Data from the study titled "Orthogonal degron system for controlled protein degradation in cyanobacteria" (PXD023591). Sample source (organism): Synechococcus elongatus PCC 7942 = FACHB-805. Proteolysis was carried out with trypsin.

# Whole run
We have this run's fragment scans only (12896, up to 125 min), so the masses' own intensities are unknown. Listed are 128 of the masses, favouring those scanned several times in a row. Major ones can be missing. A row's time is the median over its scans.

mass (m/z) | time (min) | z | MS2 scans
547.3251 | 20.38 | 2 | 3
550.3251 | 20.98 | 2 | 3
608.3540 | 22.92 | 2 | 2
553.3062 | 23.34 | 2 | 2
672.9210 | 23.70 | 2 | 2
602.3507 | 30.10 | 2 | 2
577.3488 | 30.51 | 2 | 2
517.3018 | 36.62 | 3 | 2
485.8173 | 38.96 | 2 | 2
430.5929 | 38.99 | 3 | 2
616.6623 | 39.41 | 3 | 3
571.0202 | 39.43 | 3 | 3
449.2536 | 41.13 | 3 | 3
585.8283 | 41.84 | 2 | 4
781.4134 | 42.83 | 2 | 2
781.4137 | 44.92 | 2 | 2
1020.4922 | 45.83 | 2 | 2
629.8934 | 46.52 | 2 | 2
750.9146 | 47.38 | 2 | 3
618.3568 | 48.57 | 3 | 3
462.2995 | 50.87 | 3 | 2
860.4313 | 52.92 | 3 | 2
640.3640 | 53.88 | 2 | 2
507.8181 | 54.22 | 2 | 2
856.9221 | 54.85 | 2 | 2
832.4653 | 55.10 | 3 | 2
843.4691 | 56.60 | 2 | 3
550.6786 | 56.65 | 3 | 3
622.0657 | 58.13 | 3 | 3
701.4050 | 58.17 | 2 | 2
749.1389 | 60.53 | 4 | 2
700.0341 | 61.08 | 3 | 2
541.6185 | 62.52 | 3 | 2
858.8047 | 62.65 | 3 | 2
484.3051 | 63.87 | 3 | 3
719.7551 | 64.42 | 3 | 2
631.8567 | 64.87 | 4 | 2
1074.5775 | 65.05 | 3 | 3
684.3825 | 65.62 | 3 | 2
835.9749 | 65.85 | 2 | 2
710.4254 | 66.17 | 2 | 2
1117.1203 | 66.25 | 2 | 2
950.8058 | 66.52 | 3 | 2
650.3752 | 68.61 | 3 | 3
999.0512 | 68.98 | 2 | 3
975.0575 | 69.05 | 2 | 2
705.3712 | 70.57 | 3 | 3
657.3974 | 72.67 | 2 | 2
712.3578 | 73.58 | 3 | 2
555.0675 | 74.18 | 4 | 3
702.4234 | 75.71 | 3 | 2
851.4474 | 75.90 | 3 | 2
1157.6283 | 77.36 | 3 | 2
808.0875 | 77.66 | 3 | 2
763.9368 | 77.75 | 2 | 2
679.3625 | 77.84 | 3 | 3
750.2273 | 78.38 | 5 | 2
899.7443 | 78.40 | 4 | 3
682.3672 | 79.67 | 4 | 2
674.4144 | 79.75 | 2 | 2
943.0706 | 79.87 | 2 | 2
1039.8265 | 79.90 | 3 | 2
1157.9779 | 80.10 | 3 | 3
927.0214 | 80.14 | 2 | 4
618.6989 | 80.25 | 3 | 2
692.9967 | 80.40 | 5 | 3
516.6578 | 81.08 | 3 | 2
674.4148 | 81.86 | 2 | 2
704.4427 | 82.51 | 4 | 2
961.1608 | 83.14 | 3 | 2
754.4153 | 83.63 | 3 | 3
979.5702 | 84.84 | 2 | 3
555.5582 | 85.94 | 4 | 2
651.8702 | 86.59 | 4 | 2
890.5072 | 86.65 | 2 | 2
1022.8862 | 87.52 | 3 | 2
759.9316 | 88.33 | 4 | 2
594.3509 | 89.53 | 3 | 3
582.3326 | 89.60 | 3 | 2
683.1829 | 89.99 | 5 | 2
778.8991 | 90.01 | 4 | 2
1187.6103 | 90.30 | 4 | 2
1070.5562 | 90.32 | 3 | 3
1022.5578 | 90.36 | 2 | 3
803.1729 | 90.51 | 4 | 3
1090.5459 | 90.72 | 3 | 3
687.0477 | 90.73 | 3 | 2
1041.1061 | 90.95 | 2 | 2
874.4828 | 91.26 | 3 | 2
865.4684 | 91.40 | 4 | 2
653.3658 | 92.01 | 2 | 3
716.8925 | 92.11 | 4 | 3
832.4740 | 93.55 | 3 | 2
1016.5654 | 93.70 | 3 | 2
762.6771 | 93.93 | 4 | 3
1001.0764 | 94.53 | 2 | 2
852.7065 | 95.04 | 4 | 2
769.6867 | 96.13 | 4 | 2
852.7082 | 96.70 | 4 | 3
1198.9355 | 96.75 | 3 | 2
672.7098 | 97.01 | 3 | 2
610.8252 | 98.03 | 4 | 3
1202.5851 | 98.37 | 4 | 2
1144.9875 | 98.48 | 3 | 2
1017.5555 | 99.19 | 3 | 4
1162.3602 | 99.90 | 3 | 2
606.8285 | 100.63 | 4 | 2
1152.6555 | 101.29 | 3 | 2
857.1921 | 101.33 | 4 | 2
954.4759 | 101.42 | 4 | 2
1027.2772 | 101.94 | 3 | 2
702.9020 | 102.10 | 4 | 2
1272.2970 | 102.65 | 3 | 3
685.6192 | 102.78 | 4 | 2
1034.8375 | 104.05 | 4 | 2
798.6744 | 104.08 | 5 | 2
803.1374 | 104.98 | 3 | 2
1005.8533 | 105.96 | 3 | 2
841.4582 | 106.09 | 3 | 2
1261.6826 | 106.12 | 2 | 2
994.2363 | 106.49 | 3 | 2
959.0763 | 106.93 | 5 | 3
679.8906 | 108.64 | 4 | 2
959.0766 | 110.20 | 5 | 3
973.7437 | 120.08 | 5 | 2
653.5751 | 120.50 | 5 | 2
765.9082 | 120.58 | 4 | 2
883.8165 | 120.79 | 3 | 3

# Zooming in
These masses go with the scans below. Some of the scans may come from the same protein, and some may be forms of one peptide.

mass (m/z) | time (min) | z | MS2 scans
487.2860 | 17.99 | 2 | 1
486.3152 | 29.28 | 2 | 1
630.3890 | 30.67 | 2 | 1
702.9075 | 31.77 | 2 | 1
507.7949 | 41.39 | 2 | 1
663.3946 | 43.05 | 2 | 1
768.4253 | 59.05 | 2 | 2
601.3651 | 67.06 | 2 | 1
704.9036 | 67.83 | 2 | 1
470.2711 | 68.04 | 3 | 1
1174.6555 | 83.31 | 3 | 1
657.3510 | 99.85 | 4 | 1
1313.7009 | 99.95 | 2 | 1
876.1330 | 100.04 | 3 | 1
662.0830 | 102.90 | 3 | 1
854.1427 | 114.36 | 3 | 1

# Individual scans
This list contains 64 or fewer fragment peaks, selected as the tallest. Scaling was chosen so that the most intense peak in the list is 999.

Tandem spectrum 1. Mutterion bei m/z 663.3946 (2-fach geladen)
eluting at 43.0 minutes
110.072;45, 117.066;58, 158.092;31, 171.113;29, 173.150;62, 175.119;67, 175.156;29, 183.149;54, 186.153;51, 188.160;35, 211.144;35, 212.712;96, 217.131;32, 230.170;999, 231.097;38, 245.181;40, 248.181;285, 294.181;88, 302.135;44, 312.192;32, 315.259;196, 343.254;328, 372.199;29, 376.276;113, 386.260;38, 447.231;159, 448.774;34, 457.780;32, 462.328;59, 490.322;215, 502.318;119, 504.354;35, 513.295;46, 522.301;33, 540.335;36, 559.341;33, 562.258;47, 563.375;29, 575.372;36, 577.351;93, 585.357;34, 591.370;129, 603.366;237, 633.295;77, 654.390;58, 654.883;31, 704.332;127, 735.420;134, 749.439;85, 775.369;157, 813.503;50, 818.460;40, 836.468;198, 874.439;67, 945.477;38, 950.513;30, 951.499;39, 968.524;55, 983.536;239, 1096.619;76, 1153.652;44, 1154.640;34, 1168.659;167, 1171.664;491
Plausible peptides: {"[TMT6plex]-LFTASSNK[TMT6plex]": "very high"}
From: UspA domain-containing protein (Synpcc7942_0700, Q31QD7)
Annotated peaks:
whole tag: 230.170
a1: 315.259
b1: 343.254
y1: 376.276
a2: 462.328
b2: 490.322
y3-H2O: 559.341
a3: 563.375
y3: 577.351
b3: 591.370
precursor-H2O^2: 654.390
precursor-NH3^2: 654.883
y5: 735.420
b5: 749.439
b6-H2O: 818.460
b6: 836.468
b7: 950.513
y7: 983.536

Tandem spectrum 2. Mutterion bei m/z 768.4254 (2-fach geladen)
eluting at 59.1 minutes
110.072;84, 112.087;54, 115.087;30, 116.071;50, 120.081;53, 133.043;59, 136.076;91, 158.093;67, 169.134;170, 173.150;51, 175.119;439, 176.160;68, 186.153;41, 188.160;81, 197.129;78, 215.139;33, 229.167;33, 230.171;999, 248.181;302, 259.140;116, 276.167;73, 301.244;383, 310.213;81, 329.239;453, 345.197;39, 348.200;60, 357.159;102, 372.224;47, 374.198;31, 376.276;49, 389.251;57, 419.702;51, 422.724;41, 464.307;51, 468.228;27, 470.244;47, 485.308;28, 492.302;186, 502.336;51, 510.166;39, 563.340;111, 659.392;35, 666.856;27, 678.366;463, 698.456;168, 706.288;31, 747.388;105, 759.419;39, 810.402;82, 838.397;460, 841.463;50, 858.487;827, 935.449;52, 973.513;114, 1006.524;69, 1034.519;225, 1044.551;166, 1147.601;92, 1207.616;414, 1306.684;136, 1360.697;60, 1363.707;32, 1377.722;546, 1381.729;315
Plausible peptides: {"[TMT6plex]-VYADC[Carbamidomethyl]PVLLTR": "very high"}
From: UspA domain-containing protein (Synpcc7942_0700, Q31QD7)
Annotated peaks:
imm R-NH3: 112.087
imm C(cam): 133.043
imm Y: 136.076
y1-NH3: 158.093
internal-PV-CO: 169.134
y1: 175.119
internal-PV: 197.129
internal-LT: 215.139
whole tag: 230.171
y2-NH3: 259.140
y2: 276.167
a1: 301.244
internal-PVL: 310.213
b1: 329.239
internal-C[Carbamidomethyl]PV: 357.159
y3-NH3: 372.224
y3: 389.251
a2: 464.307
internal-C[Carbamidomethyl]PVL: 470.244
y4-NH3: 485.308
b2: 492.302
y4: 502.336
internal-YADC[Carbamidomethyl]: 510.166
b3: 563.340
b4: 678.366
y6: 698.456
precursor-H2O^2: 759.419
a5: 810.402
b5: 838.397
y7-NH3: 841.463
y7: 858.487
b6: 935.449
y8: 973.513
a7: 1006.524
b7: 1034.519
y9: 1044.551
b8: 1147.601
y10: 1207.616

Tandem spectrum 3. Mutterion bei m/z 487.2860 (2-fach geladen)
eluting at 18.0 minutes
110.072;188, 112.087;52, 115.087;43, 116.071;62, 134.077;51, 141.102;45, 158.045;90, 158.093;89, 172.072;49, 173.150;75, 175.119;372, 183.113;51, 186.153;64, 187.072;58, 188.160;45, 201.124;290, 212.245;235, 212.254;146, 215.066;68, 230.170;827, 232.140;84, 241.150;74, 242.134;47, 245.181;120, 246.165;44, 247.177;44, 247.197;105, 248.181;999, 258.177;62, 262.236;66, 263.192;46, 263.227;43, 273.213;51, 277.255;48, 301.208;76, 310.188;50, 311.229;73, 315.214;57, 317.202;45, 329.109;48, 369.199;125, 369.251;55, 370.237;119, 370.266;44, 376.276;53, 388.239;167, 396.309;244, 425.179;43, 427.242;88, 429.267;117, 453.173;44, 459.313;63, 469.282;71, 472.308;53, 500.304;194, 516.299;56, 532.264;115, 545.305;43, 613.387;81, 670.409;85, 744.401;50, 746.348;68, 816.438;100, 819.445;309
Plausible peptides: {"[TMT6plex]-AQAIGER": "very high"}
From: Glycosyltransferase family 28 N-terminal domain-containing protein (Synpcc7942_2034, Q31LK5)
Annotated peaks:
imm R-NH3: 112.087
y1-NH3: 158.093
y1: 175.119
whole tag: 230.170
a1: 273.213
b1: 301.208
b2: 429.267
a3: 472.308
b3: 500.304
y5: 545.305
b4: 613.387
b5: 670.409

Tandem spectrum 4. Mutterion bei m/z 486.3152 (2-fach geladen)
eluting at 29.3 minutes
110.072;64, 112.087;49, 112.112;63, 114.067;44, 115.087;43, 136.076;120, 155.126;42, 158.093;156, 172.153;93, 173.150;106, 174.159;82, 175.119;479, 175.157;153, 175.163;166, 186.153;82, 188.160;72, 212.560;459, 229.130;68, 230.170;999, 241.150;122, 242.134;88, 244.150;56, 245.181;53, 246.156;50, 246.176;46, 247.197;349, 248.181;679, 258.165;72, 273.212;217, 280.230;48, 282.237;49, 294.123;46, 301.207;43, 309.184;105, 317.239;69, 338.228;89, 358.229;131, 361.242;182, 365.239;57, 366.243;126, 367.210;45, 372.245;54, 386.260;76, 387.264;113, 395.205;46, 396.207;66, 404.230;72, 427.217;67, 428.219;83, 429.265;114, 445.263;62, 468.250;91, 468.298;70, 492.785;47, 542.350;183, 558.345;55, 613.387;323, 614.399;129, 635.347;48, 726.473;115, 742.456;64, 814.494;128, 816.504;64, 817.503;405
Plausible peptides: {"[TMT6plex]-QAIALAR": "very high"}
From: UspA domain-containing protein (Synpcc7942_0700, Q31QD7)
Annotated peaks:
imm R-NH3: 112.087
y1-NH3: 158.093
y1: 175.119
y2-NH3: 229.130
whole tag: 230.170
y2: 246.156
b1: 358.229
b2: 429.265
b3: 542.350
b4: 613.387
y6: 614.399
b5: 726.473

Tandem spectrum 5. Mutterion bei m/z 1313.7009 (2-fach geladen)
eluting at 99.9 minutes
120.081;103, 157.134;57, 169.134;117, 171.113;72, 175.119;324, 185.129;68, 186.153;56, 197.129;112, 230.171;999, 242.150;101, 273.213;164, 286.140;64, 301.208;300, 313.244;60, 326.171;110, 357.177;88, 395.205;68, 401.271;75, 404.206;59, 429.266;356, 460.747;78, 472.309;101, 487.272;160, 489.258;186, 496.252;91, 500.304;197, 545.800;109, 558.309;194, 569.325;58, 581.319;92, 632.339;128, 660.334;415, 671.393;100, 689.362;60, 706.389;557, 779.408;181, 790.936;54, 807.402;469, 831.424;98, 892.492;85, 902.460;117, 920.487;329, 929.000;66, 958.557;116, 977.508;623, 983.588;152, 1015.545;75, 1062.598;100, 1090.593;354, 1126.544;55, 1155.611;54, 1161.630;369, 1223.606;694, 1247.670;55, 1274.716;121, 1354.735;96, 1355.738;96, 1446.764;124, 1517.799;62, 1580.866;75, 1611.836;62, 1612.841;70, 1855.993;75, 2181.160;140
Plausible peptides: {"[TMT6plex]-AGEAIC[Carbamidomethyl]AIAADANADLLILGSPDR": "high"}
From: UspA domain-containing protein (Synpcc7942_0700, Q31QD7)
Annotated peaks:
y1: 175.119
whole tag: 230.171
a1: 273.213
b1: 301.208
b3: 487.272
b4: 558.309
b5: 671.393
b6: 831.424
b7: 902.460
y9: 983.588
b8: 1015.545
y13: 1354.735
y13+i: 1355.738
y16: 1611.836
y16+i: 1612.841
Another precursor seems to contribute: [TMT6plex]-AQAC[Carbamidomethyl]FLGLAIGDALGAPVEFQK[TMT6plex]PGSFEPITGYR [z=3] - y3 395.205, b2 429.266, y4 496.252, b3 500.304, b4 660.334, y6 706.389, b5 807.402, b6 920.487, b7 977.508, b8 1090.593, b9 1161.630, y11 1223.606, b10 1274.716, b12 1446.764, b13 1517.799, y12 1580.866, b17 1855.993, y17 2181.160

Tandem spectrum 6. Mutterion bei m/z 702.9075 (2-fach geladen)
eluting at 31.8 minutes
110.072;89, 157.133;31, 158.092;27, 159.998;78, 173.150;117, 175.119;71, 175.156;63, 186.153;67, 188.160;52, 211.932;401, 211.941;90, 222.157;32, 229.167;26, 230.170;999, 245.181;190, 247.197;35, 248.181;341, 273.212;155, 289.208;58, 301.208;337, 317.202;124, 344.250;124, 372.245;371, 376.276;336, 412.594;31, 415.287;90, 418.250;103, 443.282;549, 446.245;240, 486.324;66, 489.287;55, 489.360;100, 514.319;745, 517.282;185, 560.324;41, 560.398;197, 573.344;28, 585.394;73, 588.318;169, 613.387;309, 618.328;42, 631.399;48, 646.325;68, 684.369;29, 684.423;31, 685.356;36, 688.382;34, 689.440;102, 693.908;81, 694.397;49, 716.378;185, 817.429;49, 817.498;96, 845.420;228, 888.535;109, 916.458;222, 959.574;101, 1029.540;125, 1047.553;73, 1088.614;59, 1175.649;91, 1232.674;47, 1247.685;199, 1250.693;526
Plausible peptides: {"[TMT6plex]-SEAAQEALK[TMT6plex]": "very high"}
From: UspA domain-containing protein (Synpcc7942_0700, Q31QD7)
Annotated peaks:
whole tag: 230.170
a1: 289.208
b1: 317.202
y1: 376.276
a2: 418.250
b2: 446.245
a3: 489.287
y2: 489.360
b3: 517.282
a4: 560.324
y3: 560.398
b4: 588.318
a5: 688.382
y4: 689.440
precursor-H2O^2: 693.908
precursor-NH3^2: 694.397
b5: 716.378
a6: 817.429
y5: 817.498
b6: 845.420
y6: 888.535
b7: 916.458
y7: 959.574
b8: 1029.540
y8: 1088.614

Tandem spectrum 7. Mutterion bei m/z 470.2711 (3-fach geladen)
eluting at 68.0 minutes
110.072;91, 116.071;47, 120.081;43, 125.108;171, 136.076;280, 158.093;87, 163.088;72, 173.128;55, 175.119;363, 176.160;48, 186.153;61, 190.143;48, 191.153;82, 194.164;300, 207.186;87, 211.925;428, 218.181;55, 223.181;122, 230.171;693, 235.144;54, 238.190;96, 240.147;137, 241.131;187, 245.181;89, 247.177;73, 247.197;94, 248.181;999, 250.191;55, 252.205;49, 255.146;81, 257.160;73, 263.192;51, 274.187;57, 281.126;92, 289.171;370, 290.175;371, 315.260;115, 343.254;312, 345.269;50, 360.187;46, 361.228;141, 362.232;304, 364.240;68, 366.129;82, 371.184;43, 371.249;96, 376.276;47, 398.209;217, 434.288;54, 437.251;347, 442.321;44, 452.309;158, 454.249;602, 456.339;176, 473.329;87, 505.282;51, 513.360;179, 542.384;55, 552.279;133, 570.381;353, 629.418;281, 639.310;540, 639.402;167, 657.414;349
Plausible peptides: {"[TMT6plex]-LLGGSISDYVR": "very high"}
From: UspA domain-containing protein (Synpcc7942_0700, Q31QD7)
Annotated peaks:
imm Y: 136.076
y1-NH3: 158.093
y1: 175.119
whole tag: 230.171
y2-NH3: 257.160
y2: 274.187
a1: 315.260
b1: 343.254
internal-SDY: 366.129
y3: 437.251
b2: 456.339
b3: 513.360
a4: 542.384
y4: 552.279
b4: 570.381
a5: 629.418
y5: 639.310
b5-H2O: 639.402
b5: 657.414

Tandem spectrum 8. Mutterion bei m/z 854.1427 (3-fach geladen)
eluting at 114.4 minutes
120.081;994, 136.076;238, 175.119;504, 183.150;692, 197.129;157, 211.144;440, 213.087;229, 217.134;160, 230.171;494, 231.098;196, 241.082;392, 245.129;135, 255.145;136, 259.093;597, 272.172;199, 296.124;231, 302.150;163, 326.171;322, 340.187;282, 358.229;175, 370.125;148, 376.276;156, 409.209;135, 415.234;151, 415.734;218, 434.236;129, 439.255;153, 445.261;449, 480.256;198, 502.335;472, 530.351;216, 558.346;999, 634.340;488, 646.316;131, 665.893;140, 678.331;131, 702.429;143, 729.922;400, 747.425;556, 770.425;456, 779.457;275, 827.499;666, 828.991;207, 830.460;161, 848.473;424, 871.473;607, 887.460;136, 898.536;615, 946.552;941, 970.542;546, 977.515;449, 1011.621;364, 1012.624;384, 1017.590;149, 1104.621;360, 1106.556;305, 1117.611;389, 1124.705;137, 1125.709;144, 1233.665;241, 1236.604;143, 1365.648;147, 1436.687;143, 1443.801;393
Plausible peptides: {"[TMT6plex]-SQLPDTVFPLESAPFGLLFPR": "very high"}
From: Glycosyltransferase family 28 N-terminal domain-containing protein (Synpcc7942_2034, Q31LK5)
Annotated peaks:
imm F: 120.081
y1: 175.119
whole tag: 230.171
y2-NH3: 255.145
y2: 272.172
internal-PFG: 302.150
internal-LPD: 326.171
internal-PLE: 340.187
internal-PFGL: 415.234
b2: 445.261
a3: 530.351
b3: 558.346
y6: 702.429
b5: 770.425
b6: 871.473
y8: 946.552
b7: 970.542
y9: 1017.590
y10: 1104.621
b8: 1117.611
y11: 1233.665
y13: 1443.801

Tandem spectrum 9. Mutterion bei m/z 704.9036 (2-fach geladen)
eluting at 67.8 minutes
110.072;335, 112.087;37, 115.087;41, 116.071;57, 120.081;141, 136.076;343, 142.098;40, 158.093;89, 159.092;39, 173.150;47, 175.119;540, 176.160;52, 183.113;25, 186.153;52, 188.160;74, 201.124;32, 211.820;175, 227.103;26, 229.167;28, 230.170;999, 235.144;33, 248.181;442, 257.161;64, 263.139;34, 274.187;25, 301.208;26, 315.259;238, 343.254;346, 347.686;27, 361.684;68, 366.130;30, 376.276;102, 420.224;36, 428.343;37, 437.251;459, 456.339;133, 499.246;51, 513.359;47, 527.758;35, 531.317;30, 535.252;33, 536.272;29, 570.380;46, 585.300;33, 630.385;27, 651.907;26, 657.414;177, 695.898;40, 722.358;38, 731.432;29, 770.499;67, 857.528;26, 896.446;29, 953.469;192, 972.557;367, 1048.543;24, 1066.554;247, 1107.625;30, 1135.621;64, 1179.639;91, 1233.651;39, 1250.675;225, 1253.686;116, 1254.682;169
The same neutral mass as scan 7, at another charge and at about the same time. Shared peaks include that scan's b1, b2, b3, b4, b5, y1, y2 and y3.
Plausible peptides: {"[TMT6plex]-LLGGSISDYVR": "very high"}
From: UspA domain-containing protein (Synpcc7942_0700, Q31QD7)
Annotated peaks:
imm R-NH3: 112.087
imm Y: 136.076
y1-NH3: 158.093
y1: 175.119
internal-SI-H2O: 183.113
internal-SI: 201.124
whole tag: 230.170
internal-YV-CO: 235.144
y2-NH3: 257.161
internal-YV: 263.139
y2: 274.187
a1: 315.259
b1: 343.254
internal-SDY: 366.130
a2: 428.343
y3: 437.251
b2: 456.339
b3: 513.359
y4-NH3: 535.252
b4: 570.380
b5: 657.414
precursor-H2O^2: 695.898
b6: 770.499
b7: 857.528
y8: 896.446
y9: 953.469
b8: 972.557
y10-H2O: 1048.543
y10: 1066.554
a9: 1107.625
b9: 1135.621

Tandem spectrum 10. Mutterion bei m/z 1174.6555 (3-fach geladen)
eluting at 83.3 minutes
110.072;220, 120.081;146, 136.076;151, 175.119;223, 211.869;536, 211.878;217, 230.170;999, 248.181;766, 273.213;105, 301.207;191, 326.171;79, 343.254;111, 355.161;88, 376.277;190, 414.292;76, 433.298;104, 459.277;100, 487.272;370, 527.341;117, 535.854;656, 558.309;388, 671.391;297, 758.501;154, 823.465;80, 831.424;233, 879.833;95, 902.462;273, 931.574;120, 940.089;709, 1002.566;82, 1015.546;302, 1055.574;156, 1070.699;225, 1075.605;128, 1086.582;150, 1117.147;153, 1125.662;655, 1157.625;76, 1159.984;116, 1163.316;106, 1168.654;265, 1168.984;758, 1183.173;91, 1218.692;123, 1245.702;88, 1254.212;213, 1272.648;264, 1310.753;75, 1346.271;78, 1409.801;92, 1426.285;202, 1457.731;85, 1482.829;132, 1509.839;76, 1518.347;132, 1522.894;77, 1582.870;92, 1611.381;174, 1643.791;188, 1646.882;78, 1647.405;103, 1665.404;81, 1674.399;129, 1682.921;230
Relative to scan 5, the neutral mass is about 895.56 Da heavier. The peaks in common include scan 5's b1, b3, b4, b5, b6, b7 and b8. Moved by the same mass: that scan's y1 to 1070.699 (y7 here).
Plausible peptides: {"[TMT6plex]-AGEAIC[Carbamidomethyl]AIAADANADLLILGSPDRRPTIAK[TMT6plex]": "very high"}
From: UspA domain-containing protein (Synpcc7942_0700, Q31QD7)
Annotated peaks:
whole tag: 230.170
a1: 273.213
b1: 301.207
y1: 376.277
a3: 459.277
b3: 487.272
y7-NH3^2: 527.341
y7^2: 535.854
b4: 558.309
b5: 671.391
y5: 758.501
b6: 831.424
b7: 902.462
y15-NH3^2: 931.574
y15^2: 940.089
b8: 1015.546
y7: 1070.699
b9: 1086.582
y19-NH3^2: 1117.147
y19^2: 1125.662
b10: 1157.625
precursor-H2O^3: 1168.654
precursor-NH3^3: 1168.984
y20^2: 1183.173
y21^2: 1218.692
y22-NH3^2: 1245.702
y22^2: 1254.212
b11: 1272.648
y23^2: 1310.753
y24^2: 1346.271
y11-NH3: 1409.801
y25^2: 1426.285
b13: 1457.731
y26^2: 1482.829
y27-NH3^2: 1509.839
y27^2: 1518.347
y12-NH3: 1522.894
y28^2: 1582.870
y29^2: 1611.381
b15: 1643.791

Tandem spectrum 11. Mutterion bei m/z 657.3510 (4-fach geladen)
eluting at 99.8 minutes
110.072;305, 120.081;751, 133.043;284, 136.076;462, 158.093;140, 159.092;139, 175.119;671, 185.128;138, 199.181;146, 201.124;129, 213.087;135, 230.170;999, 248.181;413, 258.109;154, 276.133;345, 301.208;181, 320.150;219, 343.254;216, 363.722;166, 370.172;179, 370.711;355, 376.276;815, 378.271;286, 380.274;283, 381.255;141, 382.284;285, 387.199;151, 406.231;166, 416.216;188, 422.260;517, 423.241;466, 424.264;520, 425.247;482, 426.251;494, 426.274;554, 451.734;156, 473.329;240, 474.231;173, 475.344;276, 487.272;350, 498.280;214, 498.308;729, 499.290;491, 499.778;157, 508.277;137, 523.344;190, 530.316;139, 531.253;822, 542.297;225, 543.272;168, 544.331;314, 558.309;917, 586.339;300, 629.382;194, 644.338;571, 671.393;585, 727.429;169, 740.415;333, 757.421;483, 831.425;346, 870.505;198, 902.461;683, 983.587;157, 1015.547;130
Same neutral mass as scan 5, in a different charge state and at about the same time. The peaks in common include scan 5's b3, b4, b5, b6, b7, b8, y1 and y9.
Plausible peptides: {"[TMT6plex]-AGEAIC[Carbamidomethyl]AIAADANADLLILGSPDR": "very high"}
From: UspA domain-containing protein (Synpcc7942_0700, Q31QD7)
Annotated peaks:
imm C(cam): 133.043
y1-NH3: 158.093
y1: 175.119
whole tag: 230.170
internal-GEA: 258.109
b1: 301.208
y3-NH3: 370.172
y3: 387.199
y4: 474.231
b3: 487.272
a4: 530.316
y5: 531.253
b4: 558.309
y6: 644.338
b5: 671.393
y7: 757.421
b6: 831.425
y8: 870.505
b7: 902.461
y9: 983.587
b8: 1015.547

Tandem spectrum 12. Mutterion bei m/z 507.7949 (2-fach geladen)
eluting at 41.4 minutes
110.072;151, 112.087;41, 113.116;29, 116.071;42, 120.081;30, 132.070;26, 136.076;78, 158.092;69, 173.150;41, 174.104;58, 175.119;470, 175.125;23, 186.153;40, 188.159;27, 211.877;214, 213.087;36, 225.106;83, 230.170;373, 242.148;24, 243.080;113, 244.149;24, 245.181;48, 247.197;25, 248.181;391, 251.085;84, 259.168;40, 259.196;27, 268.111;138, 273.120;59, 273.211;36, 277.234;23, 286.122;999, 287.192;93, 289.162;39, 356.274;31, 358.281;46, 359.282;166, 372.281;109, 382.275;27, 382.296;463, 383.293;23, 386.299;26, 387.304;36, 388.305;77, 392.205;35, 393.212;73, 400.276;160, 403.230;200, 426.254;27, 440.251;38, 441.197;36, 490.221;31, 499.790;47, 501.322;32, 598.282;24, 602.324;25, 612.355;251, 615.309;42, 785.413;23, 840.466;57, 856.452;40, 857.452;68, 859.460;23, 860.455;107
Plausible peptides: {"[TMT6plex]-GLPDLDR": "very high"}
From: UspA domain-containing protein (Synpcc7942_0700, Q31QD7)
Annotated peaks:
imm R-NH3: 112.087
y1-NH3: 158.092
y1: 175.119
whole tag: 230.170
a1: 259.196
y2-NH3: 273.120
b1: 287.192
a2: 372.281
b2: 400.276
y3: 403.230
internal-PDLD: 441.197
y5-NH3: 598.282
b4: 612.355
y5: 615.309
b6: 840.466

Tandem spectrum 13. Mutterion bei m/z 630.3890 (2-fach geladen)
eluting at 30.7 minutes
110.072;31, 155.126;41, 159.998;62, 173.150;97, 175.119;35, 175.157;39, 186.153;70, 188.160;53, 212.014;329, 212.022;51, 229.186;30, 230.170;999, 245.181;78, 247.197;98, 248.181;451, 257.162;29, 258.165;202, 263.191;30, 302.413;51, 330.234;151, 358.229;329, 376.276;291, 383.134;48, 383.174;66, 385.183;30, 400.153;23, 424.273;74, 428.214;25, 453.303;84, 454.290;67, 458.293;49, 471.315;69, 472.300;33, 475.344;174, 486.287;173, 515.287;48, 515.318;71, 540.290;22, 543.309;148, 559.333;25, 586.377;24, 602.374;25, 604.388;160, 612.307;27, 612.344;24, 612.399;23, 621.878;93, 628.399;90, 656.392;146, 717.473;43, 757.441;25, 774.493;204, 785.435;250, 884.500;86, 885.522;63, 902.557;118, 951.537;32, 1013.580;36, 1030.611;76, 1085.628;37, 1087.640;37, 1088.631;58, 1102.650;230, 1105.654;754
Plausible peptides: {"[TMT6plex]-QQGIEVK[TMT6plex]": "very high"}
From: UspA domain-containing protein (Synpcc7942_0700, Q31QD7)
Annotated peaks:
whole tag: 230.170
a1: 330.234
b1: 358.229
y1: 376.276
internal-QGIE: 428.214
a2: 458.293
y2: 475.344
b2: 486.287
a3: 515.318
b3: 543.309
y3-H2O: 586.377
y3: 604.388
precursor-NH3^2: 621.878
a4: 628.399
b4: 656.392
y4: 717.473
a5: 757.441
y5: 774.493
b5: 785.435
b6: 884.500
y6-NH3: 885.522
y6: 902.557

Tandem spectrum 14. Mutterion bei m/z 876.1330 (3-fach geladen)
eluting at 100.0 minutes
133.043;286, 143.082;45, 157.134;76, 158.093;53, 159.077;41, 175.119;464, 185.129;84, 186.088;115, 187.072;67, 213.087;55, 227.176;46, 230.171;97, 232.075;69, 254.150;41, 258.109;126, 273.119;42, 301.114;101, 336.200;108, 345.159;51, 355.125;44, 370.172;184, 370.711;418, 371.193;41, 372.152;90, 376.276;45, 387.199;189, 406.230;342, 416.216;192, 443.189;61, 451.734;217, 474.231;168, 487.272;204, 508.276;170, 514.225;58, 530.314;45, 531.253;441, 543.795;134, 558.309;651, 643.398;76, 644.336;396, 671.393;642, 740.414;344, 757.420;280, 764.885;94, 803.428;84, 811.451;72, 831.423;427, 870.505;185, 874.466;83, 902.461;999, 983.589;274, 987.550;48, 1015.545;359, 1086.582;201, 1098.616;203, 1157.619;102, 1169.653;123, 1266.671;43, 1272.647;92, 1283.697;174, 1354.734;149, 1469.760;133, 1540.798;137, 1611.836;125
Same neutral mass as scan 11, in a different charge state and at about the same time. Shared peaks include scan 11's y1, y3, y4, y5, y6, y7, y8 and y9.
Plausible peptides: {"[TMT6plex]-AGEAIC[Carbamidomethyl]AIAADANADLLILGSPDR": "very high"}
From: UspA domain-containing protein (Synpcc7942_0700, Q31QD7)
Annotated peaks:
imm C(cam): 133.043
internal-AA: 143.082
internal-AI-CO: 157.134
y1-NH3: 158.093
internal-GE-CO: 159.077
y1: 175.119
internal-AI: 185.129
internal-AN: 186.088
internal-GE: 187.072
internal-PD: 213.087
internal-LL: 227.176
whole tag: 230.171
internal-C[Carbamidomethyl]A: 232.075
internal-GEA: 258.109
y2-NH3: 273.119
internal-DAN: 301.114
internal-AIC[Carbamidomethyl]: 345.159
y3-NH3: 370.172
internal-GEAI: 371.193
internal-ADAN: 372.152
y3: 387.199
y4: 474.231
b3: 487.272
y5-NH3: 514.225
a4: 530.314
y5: 531.253
b4: 558.309
a5: 643.398
y6: 644.336
b5: 671.393
y7: 757.420
a6: 803.428
b6: 831.423
y8: 870.505
a7: 874.466
b7: 902.461
y9: 983.589
a8: 987.550
b8: 1015.545
b9: 1086.582
y10: 1098.616
b10: 1157.619
y11: 1169.653
y12-NH3: 1266.671
b11: 1272.647
y12: 1283.697
y13: 1354.734
y14: 1469.760
y15: 1540.798
y16: 1611.836

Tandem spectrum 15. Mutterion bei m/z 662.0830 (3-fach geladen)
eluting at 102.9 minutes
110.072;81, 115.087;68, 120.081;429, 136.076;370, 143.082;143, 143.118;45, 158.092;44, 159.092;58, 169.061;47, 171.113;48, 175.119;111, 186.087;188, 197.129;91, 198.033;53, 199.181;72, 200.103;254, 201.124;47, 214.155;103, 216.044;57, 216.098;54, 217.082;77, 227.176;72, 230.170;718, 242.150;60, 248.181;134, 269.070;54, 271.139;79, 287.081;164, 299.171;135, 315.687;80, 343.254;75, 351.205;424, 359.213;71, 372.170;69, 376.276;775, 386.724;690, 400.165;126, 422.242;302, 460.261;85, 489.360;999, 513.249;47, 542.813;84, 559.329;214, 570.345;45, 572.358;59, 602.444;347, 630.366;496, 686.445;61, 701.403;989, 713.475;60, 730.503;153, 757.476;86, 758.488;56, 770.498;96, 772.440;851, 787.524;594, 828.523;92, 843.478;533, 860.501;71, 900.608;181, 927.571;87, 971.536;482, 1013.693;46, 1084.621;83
Plausible peptides: {"[TMT6plex]-ETVAAAAQLLGQILK[TMT6plex]": "very high"}
From: Glycosyltransferase family 28 N-terminal domain-containing protein (Synpcc7942_2034, Q31LK5)
Annotated peaks:
internal-AA-CO: 115.087
internal-AA: 143.082
internal-VA-CO: 143.118
internal-GQ-CO: 158.092
internal-VA: 171.113
internal-GQ: 186.087
internal-LL-CO: 199.181
internal-AQ: 200.103
internal-TV: 201.124
internal-QL-CO: 214.155
internal-LL: 227.176
whole tag: 230.170
internal-QL: 242.150
internal-AAQ: 271.139
internal-LGQ: 299.171
b1: 359.213
y1: 376.276
b2: 460.261
y2: 489.360
b3: 559.329
y3: 602.444
b4: 630.366
b5: 701.403
y4-NH3: 713.475
y4: 730.503
y5-NH3: 770.498
b6: 772.440
y5: 787.524
b7: 843.478
y6: 900.608
b8: 971.536
y7: 1013.693
b9: 1084.621

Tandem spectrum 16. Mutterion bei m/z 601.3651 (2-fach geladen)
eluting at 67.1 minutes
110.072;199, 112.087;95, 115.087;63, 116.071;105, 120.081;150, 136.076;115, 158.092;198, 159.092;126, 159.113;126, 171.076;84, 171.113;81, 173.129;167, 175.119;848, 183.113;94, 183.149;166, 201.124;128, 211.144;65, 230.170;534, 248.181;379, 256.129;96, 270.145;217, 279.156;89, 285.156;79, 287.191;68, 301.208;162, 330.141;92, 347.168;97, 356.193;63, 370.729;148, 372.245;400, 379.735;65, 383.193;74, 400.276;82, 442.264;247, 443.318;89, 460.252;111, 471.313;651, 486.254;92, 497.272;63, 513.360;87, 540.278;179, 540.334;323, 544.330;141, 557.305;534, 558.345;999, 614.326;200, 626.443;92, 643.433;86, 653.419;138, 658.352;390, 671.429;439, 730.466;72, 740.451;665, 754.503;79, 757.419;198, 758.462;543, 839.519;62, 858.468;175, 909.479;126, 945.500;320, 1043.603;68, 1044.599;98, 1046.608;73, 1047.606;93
Plausible peptides: {"[TMT6plex]-GILLAGWSR": "high"}
From: Glycosyltransferase family 28 N-terminal domain-containing protein (Synpcc7942_2034, Q31LK5)
Annotated peaks:
imm R-NH3: 112.087
y1-NH3: 158.092
imm W: 159.092
y1: 175.119
whole tag: 230.170
b1: 287.191
b2: 400.276
b3: 513.360
b4: 626.443
b6: 754.503
Another precursor seems to contribute: [TMT6plex]-AAVSLSVSTVTPLGDR [z=3] - y3 347.168, b2 372.245, y4 460.252, b3 471.313, y5 557.305, b4 558.345, y6 658.352, b5 671.429, y7 757.419, b6 758.462, y8 858.468, y9 945.500

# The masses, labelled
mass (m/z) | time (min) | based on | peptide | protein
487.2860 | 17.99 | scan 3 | [TMT6plex]-AQAIGER | Glycosyltransferase family 28 N-terminal domain-containing protein (Q31LK5)
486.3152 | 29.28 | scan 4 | [TMT6plex]-QAIALAR | UspA domain-containing protein (Q31QD7)
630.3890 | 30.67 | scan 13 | [TMT6plex]-QQGIEVK[TMT6plex] | UspA domain-containing protein (Q31QD7)
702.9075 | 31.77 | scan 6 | [TMT6plex]-SEAAQEALK[TMT6plex] | UspA domain-containing protein (Q31QD7)
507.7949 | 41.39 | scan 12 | [TMT6plex]-GLPDLDR | UspA domain-containing protein (Q31QD7)
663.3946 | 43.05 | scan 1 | [TMT6plex]-LFTASSNK[TMT6plex] | UspA domain-containing protein (Q31QD7)
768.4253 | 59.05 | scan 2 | [TMT6plex]-VYADC[Carbamidomethyl]PVLLTR | UspA domain-containing protein (Q31QD7)
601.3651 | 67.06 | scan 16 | [TMT6plex]-GILLAGWSR | Glycosyltransferase family 28 N-terminal domain-containing protein (Q31LK5)
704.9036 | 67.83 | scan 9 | [TMT6plex]-LLGGSISDYVR | UspA domain-containing protein (Q31QD7)
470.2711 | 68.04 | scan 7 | [TMT6plex]-LLGGSISDYVR | UspA domain-containing protein (Q31QD7)
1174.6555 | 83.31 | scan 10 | [TMT6plex]-AGEAIC[Carbamidomethyl]AIAADANADLLILGSPDRRPTIAK[TMT6plex] | UspA domain-containing protein (Q31QD7)
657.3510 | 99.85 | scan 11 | [TMT6plex]-AGEAIC[Carbamidomethyl]AIAADANADLLILGSPDR | UspA domain-containing protein (Q31QD7)
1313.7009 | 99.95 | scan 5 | [TMT6plex]-AGEAIC[Carbamidomethyl]AIAADANADLLILGSPDR | UspA domain-containing protein (Q31QD7)
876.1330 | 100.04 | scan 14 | [TMT6plex]-AGEAIC[Carbamidomethyl]AIAADANADLLILGSPDR | UspA domain-containing protein (Q31QD7)
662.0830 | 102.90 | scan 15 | [TMT6plex]-ETVAAAAQLLGQILK[TMT6plex] | Glycosyltransferase family 28 N-terminal domain-containing protein (Q31LK5)
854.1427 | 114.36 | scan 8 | [TMT6plex]-SQLPDTVFPLESAPFGLLFPR | Glycosyltransferase family 28 N-terminal domain-containing protein (Q31LK5)

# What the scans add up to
- Scans 1, 2, 4, 5, 6, 7, 9, 10, 11, 12, 13 and 14: 9 peptides of UspA domain-containing protein (Synpcc7942_0700, Q31QD7). These scans cover residues 179-194 and 230-303 of its 306 residues.
- Scans 3, 8, 15 and 16: 4 peptides of Glycosyltransferase family 28 N-terminal domain-containing protein (Synpcc7942_2034, Q31LK5). These scans cover residues 70-84, 274-282, 286-306 and 382-388 of its 412 residues.